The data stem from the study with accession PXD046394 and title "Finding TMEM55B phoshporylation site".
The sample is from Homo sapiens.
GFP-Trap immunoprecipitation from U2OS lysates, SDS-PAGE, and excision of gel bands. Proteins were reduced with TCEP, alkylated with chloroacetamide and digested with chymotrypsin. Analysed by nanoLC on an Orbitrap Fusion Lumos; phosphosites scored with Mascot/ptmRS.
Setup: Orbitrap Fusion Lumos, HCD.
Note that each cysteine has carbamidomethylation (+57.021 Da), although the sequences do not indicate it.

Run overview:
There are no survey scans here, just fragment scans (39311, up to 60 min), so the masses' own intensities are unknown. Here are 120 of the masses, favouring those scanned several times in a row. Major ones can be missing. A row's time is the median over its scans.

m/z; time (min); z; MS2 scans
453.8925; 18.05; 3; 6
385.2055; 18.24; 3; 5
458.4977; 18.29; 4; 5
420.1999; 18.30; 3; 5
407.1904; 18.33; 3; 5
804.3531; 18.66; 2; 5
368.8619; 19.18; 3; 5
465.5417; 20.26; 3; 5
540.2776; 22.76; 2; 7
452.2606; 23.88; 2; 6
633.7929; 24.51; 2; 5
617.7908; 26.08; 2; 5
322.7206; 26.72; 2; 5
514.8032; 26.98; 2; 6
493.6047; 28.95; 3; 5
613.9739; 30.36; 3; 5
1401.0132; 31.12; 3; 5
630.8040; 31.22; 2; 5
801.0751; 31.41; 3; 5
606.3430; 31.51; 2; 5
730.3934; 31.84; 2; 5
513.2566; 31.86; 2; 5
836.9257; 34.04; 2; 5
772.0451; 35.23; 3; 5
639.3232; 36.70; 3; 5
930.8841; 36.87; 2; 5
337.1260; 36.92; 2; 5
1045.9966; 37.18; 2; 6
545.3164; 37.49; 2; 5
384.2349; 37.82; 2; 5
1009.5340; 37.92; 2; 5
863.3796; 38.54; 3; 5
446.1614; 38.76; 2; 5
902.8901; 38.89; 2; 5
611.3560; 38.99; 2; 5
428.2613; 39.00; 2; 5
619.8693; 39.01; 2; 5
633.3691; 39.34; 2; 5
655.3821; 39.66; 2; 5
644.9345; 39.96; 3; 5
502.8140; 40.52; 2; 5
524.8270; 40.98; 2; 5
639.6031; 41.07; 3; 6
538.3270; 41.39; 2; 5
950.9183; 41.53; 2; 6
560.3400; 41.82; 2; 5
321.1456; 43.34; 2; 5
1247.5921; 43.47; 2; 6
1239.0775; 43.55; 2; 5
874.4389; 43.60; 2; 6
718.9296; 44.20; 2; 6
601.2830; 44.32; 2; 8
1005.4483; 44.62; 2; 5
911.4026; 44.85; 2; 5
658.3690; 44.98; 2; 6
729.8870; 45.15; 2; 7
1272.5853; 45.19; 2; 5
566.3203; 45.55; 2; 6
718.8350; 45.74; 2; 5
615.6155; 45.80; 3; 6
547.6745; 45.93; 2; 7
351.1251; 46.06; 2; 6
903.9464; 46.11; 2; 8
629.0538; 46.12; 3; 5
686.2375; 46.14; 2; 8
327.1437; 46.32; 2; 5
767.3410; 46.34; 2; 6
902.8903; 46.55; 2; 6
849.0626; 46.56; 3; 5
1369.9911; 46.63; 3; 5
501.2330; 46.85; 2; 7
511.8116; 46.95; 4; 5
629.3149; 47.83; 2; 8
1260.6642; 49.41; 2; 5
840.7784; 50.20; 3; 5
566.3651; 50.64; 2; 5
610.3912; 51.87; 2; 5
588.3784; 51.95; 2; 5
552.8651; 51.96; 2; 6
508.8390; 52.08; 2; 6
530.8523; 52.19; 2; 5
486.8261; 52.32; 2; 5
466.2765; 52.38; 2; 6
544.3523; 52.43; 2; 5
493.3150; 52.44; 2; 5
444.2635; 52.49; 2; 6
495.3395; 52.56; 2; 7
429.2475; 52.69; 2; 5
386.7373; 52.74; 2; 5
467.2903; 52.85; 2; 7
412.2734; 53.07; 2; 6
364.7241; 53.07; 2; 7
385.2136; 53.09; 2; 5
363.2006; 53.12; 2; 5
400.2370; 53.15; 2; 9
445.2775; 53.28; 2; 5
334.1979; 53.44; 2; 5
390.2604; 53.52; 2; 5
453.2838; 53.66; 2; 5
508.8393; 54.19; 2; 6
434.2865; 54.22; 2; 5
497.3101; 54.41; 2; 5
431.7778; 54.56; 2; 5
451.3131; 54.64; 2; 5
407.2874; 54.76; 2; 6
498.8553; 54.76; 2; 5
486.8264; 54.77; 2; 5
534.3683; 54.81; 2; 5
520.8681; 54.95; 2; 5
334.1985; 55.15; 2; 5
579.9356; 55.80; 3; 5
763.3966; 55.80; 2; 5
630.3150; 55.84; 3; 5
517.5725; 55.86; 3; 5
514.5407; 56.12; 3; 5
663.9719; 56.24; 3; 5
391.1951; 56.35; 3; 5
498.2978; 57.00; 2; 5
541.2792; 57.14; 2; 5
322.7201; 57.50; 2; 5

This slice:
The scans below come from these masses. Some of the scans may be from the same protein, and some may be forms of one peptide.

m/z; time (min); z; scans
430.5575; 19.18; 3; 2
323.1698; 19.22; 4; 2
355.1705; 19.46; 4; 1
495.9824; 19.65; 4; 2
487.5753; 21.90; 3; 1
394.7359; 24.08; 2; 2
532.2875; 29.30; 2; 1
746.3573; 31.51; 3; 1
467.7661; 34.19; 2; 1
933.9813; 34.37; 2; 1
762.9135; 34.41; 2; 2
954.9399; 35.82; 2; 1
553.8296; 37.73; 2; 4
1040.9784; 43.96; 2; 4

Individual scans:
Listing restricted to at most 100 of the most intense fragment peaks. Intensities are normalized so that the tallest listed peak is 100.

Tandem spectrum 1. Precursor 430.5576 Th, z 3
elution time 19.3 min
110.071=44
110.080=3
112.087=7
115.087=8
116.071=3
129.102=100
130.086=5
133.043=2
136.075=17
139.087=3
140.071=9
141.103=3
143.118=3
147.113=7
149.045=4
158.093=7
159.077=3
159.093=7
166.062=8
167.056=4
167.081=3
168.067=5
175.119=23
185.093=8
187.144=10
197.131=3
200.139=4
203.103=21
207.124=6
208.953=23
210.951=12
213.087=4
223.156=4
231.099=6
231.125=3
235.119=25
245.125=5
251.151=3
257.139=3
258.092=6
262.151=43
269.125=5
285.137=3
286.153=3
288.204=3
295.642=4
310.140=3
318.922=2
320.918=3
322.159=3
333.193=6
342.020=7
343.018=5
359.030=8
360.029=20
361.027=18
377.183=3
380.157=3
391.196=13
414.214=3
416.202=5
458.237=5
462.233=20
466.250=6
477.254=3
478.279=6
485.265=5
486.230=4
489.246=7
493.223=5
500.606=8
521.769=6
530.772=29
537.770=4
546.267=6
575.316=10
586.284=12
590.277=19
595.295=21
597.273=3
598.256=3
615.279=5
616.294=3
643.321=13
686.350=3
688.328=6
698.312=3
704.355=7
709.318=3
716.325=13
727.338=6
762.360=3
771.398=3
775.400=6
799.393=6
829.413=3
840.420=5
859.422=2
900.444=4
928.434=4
Sequence: SKPHIHPCWK
ID confidence: 90%
From: RING finger and SPRY domain-containing protein 1 (RSPRY1, Q96DX4)
Identified fragments: 147.113 -> y1; 333.193 -> y2; 493.223 -> y3; 590.277 -> y4; 295.642 -> y4^2; 727.338 -> y5; 840.420 -> y6; 489.246 -> y7^2; 537.770 -> y8^2; 129.102 -> y1-H2O; 130.086 -> y1-NH3; 110.071 -> imm. H; 133.043 -> imm. C(cam); 159.093 -> imm. W

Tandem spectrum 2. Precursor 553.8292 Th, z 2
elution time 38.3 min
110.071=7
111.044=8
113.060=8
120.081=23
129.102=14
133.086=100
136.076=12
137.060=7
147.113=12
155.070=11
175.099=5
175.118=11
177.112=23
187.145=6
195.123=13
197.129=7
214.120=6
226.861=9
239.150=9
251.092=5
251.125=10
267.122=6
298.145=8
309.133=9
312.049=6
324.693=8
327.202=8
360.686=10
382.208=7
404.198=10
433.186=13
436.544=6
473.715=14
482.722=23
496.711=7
Sequence: no confident match

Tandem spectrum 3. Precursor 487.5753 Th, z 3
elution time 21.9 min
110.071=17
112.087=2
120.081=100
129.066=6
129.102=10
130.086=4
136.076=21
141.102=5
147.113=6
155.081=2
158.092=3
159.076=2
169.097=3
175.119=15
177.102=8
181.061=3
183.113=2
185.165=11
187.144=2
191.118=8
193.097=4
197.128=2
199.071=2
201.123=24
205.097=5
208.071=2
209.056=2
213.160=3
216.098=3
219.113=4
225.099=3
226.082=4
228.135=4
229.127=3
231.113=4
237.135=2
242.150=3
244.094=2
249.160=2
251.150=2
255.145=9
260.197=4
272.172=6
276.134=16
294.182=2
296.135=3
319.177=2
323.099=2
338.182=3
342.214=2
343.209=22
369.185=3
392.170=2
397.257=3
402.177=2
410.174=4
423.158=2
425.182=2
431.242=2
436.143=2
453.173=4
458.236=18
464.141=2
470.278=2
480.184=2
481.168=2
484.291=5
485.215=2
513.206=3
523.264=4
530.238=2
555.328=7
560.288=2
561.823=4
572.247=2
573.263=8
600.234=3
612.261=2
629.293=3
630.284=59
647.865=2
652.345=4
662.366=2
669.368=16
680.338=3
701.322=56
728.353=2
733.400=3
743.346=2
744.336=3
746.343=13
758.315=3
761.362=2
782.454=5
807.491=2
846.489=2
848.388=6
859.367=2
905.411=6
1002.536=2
Sequence: ENNTGYINASHIK
ID confidence: 99%
From: Tyrosine-protein phosphatase non-receptor type 14 (PTPN14, Q15678) (or a close relative)
Identified fragments: 147.113 -> y1; 260.197 -> y2; 397.257 -> y3; 484.291 -> y4; 555.328 -> y5; 669.368 -> y6; 782.454 -> y7; 1002.536 -> y9; 244.094 -> b2; 129.102 -> y1-H2O; 130.086 -> y1-NH3; 652.345 -> y6-NH3; 226.082 -> b2-H2O; 216.098 -> a2; 110.071 -> imm. H; 136.076 -> imm. Y

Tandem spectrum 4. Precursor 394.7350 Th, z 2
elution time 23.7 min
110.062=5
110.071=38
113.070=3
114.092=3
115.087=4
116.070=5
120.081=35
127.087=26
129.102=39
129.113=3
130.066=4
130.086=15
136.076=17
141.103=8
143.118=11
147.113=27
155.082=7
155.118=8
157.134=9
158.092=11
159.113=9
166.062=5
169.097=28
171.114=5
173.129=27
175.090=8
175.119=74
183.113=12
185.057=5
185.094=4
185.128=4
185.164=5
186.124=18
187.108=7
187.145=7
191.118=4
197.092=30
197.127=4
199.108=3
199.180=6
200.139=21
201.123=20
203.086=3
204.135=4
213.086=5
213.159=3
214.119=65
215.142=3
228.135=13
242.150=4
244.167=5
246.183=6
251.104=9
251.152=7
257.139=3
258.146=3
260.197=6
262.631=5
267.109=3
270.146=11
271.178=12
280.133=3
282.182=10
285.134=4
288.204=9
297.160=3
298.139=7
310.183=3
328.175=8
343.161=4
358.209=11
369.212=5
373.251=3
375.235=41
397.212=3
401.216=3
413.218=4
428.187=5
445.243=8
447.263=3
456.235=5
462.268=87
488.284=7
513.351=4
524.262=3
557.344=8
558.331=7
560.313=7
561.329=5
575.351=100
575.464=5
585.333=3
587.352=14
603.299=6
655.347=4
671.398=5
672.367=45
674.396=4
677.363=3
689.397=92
Sequence: VNLSSIR
ID confidence: 99%
From: RING finger and SPRY domain-containing protein 1 (RSPRY1, Q96DX4)
Identified fragments: 175.119 -> y1; 288.204 -> y2; 375.235 -> y3; 462.268 -> y4; 575.351 -> y5; 689.397 -> y6; 214.119 -> b2; 158.092 -> y1-NH3; 271.178 -> y2-NH3; 358.209 -> y3-NH3; 445.243 -> y4-NH3; 557.344 -> y5-H2O; 672.367 -> y6-NH3; 197.092 -> b2-NH3; 397.212 -> b4-NH3; 186.124 -> a2; 173.129 -> int LS-CO; 183.113 -> int LS-H2O; 200.139 -> int NL-CO; 201.123 -> int LS; 228.135 -> int NL; 129.113 -> imm. R

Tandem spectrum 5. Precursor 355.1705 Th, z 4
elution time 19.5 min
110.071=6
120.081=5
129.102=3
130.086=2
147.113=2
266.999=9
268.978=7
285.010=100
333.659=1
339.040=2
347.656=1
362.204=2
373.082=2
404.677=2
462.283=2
Sequence: GTHNFHNFTSQK
ID confidence: 90%
From: Pseudouridylate synthase 1 homolog (PUS1, Q9Y606)
Identified fragments: 147.113 -> y1; 362.204 -> y3; 347.656 -> b6^2; 404.677 -> b7^2; 129.102 -> y1-H2O; 130.086 -> y1-NH3; 110.071 -> imm. H; 120.081 -> imm. F

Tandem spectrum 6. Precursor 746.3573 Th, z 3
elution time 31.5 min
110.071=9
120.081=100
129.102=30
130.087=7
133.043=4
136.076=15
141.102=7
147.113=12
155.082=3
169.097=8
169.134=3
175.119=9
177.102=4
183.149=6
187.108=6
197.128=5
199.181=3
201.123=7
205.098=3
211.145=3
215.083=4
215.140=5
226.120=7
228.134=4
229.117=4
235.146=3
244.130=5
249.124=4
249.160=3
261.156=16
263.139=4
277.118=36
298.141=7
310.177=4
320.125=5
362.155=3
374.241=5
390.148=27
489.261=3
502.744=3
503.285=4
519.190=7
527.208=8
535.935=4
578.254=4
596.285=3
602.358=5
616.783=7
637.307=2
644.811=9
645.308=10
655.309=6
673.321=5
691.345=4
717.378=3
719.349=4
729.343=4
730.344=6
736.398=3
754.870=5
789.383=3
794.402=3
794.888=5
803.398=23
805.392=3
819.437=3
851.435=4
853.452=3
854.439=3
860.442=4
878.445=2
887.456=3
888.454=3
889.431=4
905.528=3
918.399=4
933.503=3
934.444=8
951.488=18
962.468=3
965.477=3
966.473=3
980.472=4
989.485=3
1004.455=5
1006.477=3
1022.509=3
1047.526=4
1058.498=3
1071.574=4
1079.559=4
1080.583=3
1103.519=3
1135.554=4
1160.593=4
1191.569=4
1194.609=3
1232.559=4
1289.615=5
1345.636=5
Sequence: no reliable match

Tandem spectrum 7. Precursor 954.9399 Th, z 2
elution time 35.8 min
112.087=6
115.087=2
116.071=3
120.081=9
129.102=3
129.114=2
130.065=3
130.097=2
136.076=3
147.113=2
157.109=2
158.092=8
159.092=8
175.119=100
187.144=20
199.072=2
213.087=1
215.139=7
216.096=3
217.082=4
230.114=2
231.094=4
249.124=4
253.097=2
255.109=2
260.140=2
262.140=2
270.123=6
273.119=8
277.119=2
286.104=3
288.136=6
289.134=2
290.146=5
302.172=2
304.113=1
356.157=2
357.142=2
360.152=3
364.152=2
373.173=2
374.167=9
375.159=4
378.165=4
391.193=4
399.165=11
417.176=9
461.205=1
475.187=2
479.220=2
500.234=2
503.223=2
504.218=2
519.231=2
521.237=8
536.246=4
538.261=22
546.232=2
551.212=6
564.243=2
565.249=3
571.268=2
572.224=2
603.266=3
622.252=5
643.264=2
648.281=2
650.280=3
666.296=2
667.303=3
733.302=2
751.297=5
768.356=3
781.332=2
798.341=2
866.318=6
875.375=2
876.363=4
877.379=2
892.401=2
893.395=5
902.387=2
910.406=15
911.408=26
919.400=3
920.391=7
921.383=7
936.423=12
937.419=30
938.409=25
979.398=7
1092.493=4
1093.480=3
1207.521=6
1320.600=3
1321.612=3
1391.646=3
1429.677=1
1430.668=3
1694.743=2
Sequence: TISSEALDILDEACEDK
ID confidence: 99%
From: Rapamycin-insensitive companion of mTOR (RICTOR, Q6R327)
Identified fragments: 147.113 -> y1; 262.140 -> y2; 551.212 -> y4; 622.252 -> y5; 751.297 -> y6; 866.318 -> y7; 979.398 -> y8; 1092.493 -> y9; 1207.521 -> y10; 1320.600 -> y11; 1391.646 -> y12; 1694.743 -> y15; 215.139 -> b2; 302.172 -> b3; 129.102 -> y1-H2O; 373.173 -> y3-H2O; 500.234 -> b5-H2O; 571.268 -> b6-H2O; 187.144 -> a2; 1321.612 -> y11+i

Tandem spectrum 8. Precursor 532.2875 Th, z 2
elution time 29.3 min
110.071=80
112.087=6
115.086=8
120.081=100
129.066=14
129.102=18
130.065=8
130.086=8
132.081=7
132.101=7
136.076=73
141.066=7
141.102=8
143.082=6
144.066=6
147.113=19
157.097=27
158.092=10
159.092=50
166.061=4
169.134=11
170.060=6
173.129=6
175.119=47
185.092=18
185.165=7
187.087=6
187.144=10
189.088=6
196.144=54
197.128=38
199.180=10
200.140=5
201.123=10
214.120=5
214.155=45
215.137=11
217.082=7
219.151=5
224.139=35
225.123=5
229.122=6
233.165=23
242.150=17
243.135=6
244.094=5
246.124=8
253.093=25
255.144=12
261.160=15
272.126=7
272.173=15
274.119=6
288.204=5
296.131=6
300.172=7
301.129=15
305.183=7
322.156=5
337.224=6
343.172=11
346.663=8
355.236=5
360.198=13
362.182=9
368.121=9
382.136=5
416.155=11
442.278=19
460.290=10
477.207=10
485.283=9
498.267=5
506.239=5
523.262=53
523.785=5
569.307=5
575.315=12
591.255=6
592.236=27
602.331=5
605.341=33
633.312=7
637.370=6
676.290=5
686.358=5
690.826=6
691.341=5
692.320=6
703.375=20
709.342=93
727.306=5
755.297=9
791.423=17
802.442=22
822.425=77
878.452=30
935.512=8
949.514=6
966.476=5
Sequence: QLIWYNAR
ID confidence: 99%
From: RING finger and SPRY domain-containing protein 1 (RSPRY1, Q96DX4)
Identified fragments: 175.119 -> y1; 360.198 -> y3; 523.262 -> y4; 709.342 -> y5; 822.425 -> y6; 935.512 -> y7; 242.150 -> b2; 355.236 -> b3; 158.092 -> y1-NH3; 343.172 -> y3-NH3; 506.239 -> y4-NH3; 692.320 -> y5-NH3; 346.663 -> y5-NH3^2; 224.139 -> b2-H2O; 225.123 -> b2-NH3; 337.224 -> b3-H2O; 214.155 -> a2; 112.087 -> imm. R-NH3; 136.076 -> imm. Y; 159.092 -> imm. W
Apparently also in the isolation window: SPSWYGIPR, 2+, precursor 531.77. Ions: 185.092 -> b2; 272.126 -> b3; 272.173 -> y2; 442.278 -> y4; 605.341 -> y5; 791.423 -> y6; 878.452 -> y7

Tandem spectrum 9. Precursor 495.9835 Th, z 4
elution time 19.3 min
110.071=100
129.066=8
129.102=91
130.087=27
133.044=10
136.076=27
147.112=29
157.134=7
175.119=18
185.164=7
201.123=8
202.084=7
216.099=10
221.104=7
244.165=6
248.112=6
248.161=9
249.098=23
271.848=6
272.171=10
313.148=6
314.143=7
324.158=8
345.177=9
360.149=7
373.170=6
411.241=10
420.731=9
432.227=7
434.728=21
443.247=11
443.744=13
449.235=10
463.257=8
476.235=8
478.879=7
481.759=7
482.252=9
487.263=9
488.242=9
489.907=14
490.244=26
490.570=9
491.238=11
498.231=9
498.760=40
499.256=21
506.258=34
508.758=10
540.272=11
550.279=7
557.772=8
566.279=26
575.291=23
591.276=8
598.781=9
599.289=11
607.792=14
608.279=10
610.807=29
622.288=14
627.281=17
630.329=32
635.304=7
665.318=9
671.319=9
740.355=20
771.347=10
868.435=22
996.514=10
Sequence: KPDREEIQMSNM(+15.99)GSNTK
ID confidence: 80%
Alternative assignments: KPDREEIQM(+15.99)SNMGSNTK (confidence 10%)
Localization is not certain.
From: Catenin delta-1 (CTNND1, O60716)
Identified fragments (top candidate): 147.112 -> y1; 248.161 -> y2; 449.235 -> y4; 506.258 -> y5; 868.435 -> b7; 434.728 -> b7^2; 996.514 -> b8; 498.760 -> b8^2; 607.792 -> b10^2; 129.102 -> y1-H2O; 130.087 -> y1-NH3; 345.177 -> y3-NH3; 488.242 -> y5-H2O; 324.158 -> b3-NH3; 490.244 -> b8-NH3^2; 598.781 -> b10-H2O^2; 599.289 -> b10-NH3^2; 360.149 -> int GSNT; 498.231 -> int PDRE; 740.355 -> int PDREEI

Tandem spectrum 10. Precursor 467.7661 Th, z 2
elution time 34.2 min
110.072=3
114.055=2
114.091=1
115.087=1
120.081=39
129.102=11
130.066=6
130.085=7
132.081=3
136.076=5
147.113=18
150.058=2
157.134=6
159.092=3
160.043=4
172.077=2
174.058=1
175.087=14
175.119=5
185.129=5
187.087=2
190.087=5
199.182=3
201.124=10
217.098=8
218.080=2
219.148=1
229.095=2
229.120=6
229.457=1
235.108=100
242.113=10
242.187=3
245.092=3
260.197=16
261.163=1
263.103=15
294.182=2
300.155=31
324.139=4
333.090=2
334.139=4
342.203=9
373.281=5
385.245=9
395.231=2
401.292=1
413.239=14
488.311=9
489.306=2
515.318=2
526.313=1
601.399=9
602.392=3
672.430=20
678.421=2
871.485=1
Sequence: DFAIDIIK
ID confidence: 99%
From: Inorganic pyrophosphatase (PPA1, Q15181)
Identified fragments: 147.113 -> y1; 260.197 -> y2; 373.281 -> y3; 488.311 -> y4; 601.399 -> y5; 672.430 -> y6; 263.103 -> b2; 334.139 -> b3; 129.102 -> y1-H2O; 130.085 -> y1-NH3; 242.187 -> y2-H2O; 245.092 -> b2-H2O; 235.108 -> a2; 157.134 -> int AI-CO; 185.129 -> int AI; 201.124 -> int ID-CO; 229.120 -> int ID; 300.155 -> int AID; 342.203 -> int IDI; 413.239 -> int AIDI; 120.081 -> imm. F

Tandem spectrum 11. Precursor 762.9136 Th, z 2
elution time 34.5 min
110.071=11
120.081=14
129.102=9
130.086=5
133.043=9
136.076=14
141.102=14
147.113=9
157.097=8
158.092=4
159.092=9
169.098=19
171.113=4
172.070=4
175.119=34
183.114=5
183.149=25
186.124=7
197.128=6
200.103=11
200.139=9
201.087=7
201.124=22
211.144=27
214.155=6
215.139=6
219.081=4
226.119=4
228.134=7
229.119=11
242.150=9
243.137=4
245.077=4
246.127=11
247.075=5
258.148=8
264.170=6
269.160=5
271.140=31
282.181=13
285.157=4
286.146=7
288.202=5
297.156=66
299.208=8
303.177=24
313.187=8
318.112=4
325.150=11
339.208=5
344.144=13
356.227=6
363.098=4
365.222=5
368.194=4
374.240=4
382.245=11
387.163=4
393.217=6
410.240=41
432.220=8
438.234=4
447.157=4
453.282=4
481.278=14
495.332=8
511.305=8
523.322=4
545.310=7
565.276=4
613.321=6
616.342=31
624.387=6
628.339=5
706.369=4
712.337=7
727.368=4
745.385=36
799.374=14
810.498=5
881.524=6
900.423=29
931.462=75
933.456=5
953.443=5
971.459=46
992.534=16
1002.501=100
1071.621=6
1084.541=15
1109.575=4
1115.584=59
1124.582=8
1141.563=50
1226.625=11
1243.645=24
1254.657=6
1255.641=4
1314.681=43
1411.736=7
Sequence: LPAQLAWEALEQR
ID confidence: 99%
From: Protein unc-13 homolog D (UNC13D, Q70J99)
Identified fragments: 175.119 -> y1; 303.177 -> y2; 432.220 -> y3; 545.310 -> y4; 616.342 -> y5; 745.385 -> y6; 931.462 -> y7; 1002.501 -> y8; 1115.584 -> y9; 1243.645 -> y10; 1314.681 -> y11; 1411.736 -> y12; 706.369 -> y12^2; 211.144 -> b2; 282.181 -> b3; 410.240 -> b4; 523.322 -> b5; 158.092 -> y1-NH3; 727.368 -> y6-H2O; 1226.625 -> y10-NH3; 613.321 -> y10-H2O^2; 264.170 -> b3-H2O; 393.217 -> b4-NH3; 183.149 -> a2; 382.245 -> a4; 495.332 -> a5; 141.102 -> int PA-CO; 169.098 -> int PA; 200.103 -> int AQ; 201.087 -> int EA; 214.155 -> int QL-CO; 242.150 -> int QL; 297.156 -> int PAQ; 313.187 -> int AQL; 481.278 -> int PAQLA; 159.092 -> imm. W
Apparently also in the isolation window: VEDMAELTCLNEASVLHNLK, 3+, precursor 762.71. Ions: 147.113 -> y1; 229.119 -> b2; 344.144 -> b3; 374.240 -> y3; 624.387 -> y5; 881.524 -> y8

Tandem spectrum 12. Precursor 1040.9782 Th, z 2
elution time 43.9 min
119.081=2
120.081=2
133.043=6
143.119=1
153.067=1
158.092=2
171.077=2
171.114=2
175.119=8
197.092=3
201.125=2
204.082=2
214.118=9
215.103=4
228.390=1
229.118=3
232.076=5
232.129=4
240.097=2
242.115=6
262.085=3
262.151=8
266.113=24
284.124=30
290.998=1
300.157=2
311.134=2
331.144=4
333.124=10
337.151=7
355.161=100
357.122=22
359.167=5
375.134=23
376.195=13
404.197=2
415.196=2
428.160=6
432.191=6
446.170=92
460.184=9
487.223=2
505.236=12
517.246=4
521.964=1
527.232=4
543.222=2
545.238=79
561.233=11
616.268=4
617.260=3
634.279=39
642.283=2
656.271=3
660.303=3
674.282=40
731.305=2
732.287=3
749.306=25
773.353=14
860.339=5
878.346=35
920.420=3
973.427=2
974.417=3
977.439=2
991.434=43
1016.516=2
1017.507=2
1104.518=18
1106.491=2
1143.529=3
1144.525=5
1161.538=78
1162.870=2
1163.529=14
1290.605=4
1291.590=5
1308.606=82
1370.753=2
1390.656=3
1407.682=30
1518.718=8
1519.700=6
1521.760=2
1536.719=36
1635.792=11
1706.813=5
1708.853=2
Sequence: (+42.01)-ATCAVEVFGLLEDEENSR
ID confidence: 99%
From: Isoform 4 of E3 ubiquitin-protein ligase NEDD4 (NEDD4, P46934-4)
Identified fragments: 175.119 -> y1; 262.151 -> y2; 376.195 -> y3; 505.236 -> y4; 634.279 -> y5; 749.306 -> y6; 878.346 -> y7; 991.434 -> y8; 1104.518 -> y9; 1161.538 -> y10; 1308.606 -> y11; 1407.682 -> y12; 1536.719 -> y13; 1635.792 -> y14; 1706.813 -> y15; 215.103 -> b2; 375.134 -> b3; 446.170 -> b4; 545.238 -> b5; 674.282 -> b6; 773.353 -> b7; 920.420 -> b8; 977.439 -> b9; 158.092 -> y1-NH3; 359.167 -> y3-NH3; 487.223 -> y4-H2O; 616.268 -> y5-H2O; 732.287 -> y6-NH3; 860.339 -> y7-H2O; 973.427 -> y8-H2O; 1143.529 -> y10-H2O; 1290.605 -> y11-H2O; 1291.590 -> y11-NH3; 1390.656 -> y12-NH3; 1518.718 -> y13-H2O; 1519.700 -> y13-NH3; 197.092 -> b2-H2O; 357.122 -> b3-H2O; 428.160 -> b4-H2O; 527.232 -> b5-H2O; 656.271 -> b6-H2O; 517.246 -> a5; 143.119 -> int AV-CO; 171.114 -> int AV; 201.125 -> int VE-CO; 204.082 -> int CA-CO; 229.118 -> int VE; 232.076 -> int CA; 262.085 -> int TC; 300.157 -> int AVE; 331.144 -> int CAV; 333.124 -> int TCA; 432.191 -> int TCAV; 460.184 -> int CAVE; 120.081 -> imm. F; 133.043 -> imm. C(cam)

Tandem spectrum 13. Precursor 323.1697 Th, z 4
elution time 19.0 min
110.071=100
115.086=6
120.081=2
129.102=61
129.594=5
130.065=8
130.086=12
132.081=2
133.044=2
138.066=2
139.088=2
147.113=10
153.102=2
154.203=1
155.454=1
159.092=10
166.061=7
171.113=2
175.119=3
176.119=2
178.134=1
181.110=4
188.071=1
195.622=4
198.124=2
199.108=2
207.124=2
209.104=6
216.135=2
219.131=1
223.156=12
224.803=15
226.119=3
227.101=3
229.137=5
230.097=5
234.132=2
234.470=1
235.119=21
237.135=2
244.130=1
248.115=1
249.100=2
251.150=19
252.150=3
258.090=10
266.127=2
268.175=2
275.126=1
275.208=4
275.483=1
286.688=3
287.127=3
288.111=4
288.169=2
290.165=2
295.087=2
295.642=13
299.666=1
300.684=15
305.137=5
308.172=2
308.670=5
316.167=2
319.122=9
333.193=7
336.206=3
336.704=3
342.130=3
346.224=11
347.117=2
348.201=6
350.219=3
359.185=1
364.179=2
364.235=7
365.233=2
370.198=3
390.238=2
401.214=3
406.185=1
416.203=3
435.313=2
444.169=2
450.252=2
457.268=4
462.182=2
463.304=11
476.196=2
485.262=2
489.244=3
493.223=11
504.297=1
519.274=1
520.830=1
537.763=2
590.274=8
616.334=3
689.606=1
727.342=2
Same neutral mass as scan 1, in a different charge state and at about the same time. The peaks in common include scan 1's y1, y2, y3, y4, y4^2, y5, y7^2 and y8^2.
Sequence: SKPHIHPCWK
ID confidence: 99%
From: RING finger and SPRY domain-containing protein 1 (RSPRY1, Q96DX4)
Identified fragments: 147.113 -> y1; 333.193 -> y2; 493.223 -> y3; 590.274 -> y4; 295.642 -> y4^2; 727.342 -> y5; 489.244 -> y7^2; 537.763 -> y8^2; 216.135 -> b2; 450.252 -> b4; 234.132 -> b6^3; 129.102 -> y1-H2O; 130.086 -> y1-NH3; 316.167 -> y2-NH3; 476.196 -> y3-NH3; 287.127 -> y4-NH3^2; 198.124 -> b2-H2O; 199.108 -> b2-NH3; 348.201 -> int PHI; 444.169 -> int PCW; 485.262 -> int PHIH; 110.071 -> imm. H; 133.044 -> imm. C(cam); 159.092 -> imm. W
Apparently also in the isolation window: HLLVHAPEDKK, 4+, precursor 322.44. Ions: 251.150 -> b2; 275.208 -> y2; 364.235 -> b3; 390.238 -> y3; 463.304 -> b4; 616.334 -> y5

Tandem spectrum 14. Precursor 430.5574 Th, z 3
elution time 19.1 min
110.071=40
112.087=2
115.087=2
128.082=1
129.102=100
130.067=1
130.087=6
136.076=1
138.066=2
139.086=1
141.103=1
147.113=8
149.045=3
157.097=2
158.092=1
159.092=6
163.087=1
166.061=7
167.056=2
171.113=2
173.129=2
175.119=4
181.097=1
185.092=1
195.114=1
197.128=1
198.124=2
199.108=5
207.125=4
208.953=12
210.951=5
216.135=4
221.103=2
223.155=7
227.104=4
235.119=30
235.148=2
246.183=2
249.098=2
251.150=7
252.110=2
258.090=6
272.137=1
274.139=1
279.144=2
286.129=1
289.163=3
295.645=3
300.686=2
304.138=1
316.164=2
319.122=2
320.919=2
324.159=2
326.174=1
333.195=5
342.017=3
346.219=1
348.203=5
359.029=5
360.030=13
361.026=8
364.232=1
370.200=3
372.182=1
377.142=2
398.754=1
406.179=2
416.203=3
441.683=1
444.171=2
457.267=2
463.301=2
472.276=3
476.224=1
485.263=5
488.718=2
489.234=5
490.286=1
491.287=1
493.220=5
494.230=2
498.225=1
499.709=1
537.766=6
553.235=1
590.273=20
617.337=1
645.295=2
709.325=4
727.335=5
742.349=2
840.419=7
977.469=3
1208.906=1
Same precursor as scan 1 and at about the same time. Recurring here: that scan's y2, y3, y4, y4^2, y5, y6, y7^2 and y8^2.
Sequence: SKPHIHPCWK
ID confidence: 99%
From: RING finger and SPRY domain-containing protein 1 (RSPRY1, Q96DX4)
Identified fragments: 147.113 -> y1; 333.195 -> y2; 493.220 -> y3; 590.273 -> y4; 295.645 -> y4^2; 727.335 -> y5; 840.419 -> y6; 977.469 -> y7; 489.234 -> y7^2; 537.766 -> y8^2; 216.135 -> b2; 157.097 -> b3^2; 129.102 -> y1-H2O; 130.087 -> y1-NH3; 316.164 -> y2-NH3; 198.124 -> b2-H2O; 199.108 -> b2-NH3; 348.203 -> int PHI; 444.171 -> int PCW; 485.263 -> int PHIH; 742.349 -> int PHIHPC; 110.071 -> imm. H; 159.092 -> imm. W

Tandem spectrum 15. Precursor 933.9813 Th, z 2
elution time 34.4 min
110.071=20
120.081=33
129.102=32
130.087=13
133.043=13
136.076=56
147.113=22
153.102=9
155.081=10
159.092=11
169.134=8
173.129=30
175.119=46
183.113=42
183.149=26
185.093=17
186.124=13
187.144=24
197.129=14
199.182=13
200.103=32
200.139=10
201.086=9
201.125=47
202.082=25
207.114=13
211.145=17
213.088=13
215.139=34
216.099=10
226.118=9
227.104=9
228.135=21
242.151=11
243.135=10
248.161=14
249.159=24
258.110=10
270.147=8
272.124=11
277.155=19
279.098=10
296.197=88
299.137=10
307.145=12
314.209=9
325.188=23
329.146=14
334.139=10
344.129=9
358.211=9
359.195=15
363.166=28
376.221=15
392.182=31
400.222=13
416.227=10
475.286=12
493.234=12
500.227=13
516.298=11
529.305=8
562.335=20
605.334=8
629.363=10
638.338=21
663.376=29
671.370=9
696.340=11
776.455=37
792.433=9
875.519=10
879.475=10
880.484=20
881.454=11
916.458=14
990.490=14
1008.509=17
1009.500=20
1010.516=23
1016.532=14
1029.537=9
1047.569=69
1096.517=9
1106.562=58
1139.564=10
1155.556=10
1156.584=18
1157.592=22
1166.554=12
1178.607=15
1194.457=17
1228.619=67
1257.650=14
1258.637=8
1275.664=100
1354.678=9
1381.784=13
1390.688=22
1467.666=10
Sequence: VTLYDPMN(+0.98)GVLTSVQTK
ID confidence: 95%
From: Isoform 4 of E3 ubiquitin-protein ligase NEDD4 (NEDD4, P46934-4)
Identified fragments: 147.113 -> y1; 248.161 -> y2; 376.221 -> y3; 475.286 -> y4; 663.376 -> y6; 776.455 -> y7; 875.519 -> y8; 1047.569 -> y10; 1178.607 -> y11; 1275.664 -> y12; 638.338 -> y12^2; 1390.688 -> y13; 201.125 -> b2; 314.209 -> b3; 129.102 -> y1-H2O; 130.087 -> y1-NH3; 358.211 -> y3-H2O; 359.195 -> y3-NH3; 1257.650 -> y12-H2O; 1258.637 -> y12-NH3; 183.113 -> b2-H2O; 296.197 -> b3-H2O; 173.129 -> a2; 272.124 -> int N(+0.98)GV; 344.129 -> int DPM; 392.182 -> int LYD; 493.234 -> int TLYD; 136.076 -> imm. Y

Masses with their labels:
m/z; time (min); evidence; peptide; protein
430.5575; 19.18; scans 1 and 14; SKPHIHPCWK; RSPRY1
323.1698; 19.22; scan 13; SKPHIHPCWK; RSPRY1
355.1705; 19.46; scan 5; GTHNFHNFTSQK; PUS1
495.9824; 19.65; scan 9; KPDREEIQMSNM(+15.99)GSNTK (site uncertain); CTNND1
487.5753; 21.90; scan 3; ENNTGYINASHIK; PTPN14 (or a close relative)
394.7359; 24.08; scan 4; VNLSSIR; RSPRY1
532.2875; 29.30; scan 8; QLIWYNAR; RSPRY1
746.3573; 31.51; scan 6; not assigned; -
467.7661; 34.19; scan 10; DFAIDIIK; PPA1
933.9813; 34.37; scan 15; VTLYDPMN(+0.98)GVLTSVQTK; NEDD4
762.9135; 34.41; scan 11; LPAQLAWEALEQR; UNC13D
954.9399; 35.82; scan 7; TISSEALDILDEACEDK; RICTOR
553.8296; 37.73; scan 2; likely a PEG-type polymer or detergent, in a series with steps of C2H4O; -
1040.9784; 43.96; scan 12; (+42.01)-ATCAVEVFGLLEDEENSR; NEDD4

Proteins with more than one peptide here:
- Scans 1, 4, 8, 13 and 14: 3 peptides of RING finger and SPRY domain-containing protein 1 (RSPRY1, Q96DX4). These scans cover residues 313-319 and 406-423 of its 576 residues.
- Scans 12 and 15: 2 peptides of Isoform 4 of E3 ubiquitin-protein ligase NEDD4 (NEDD4, P46934-4). These scans cover residues 2-19 and 46-62 of its 900 residues.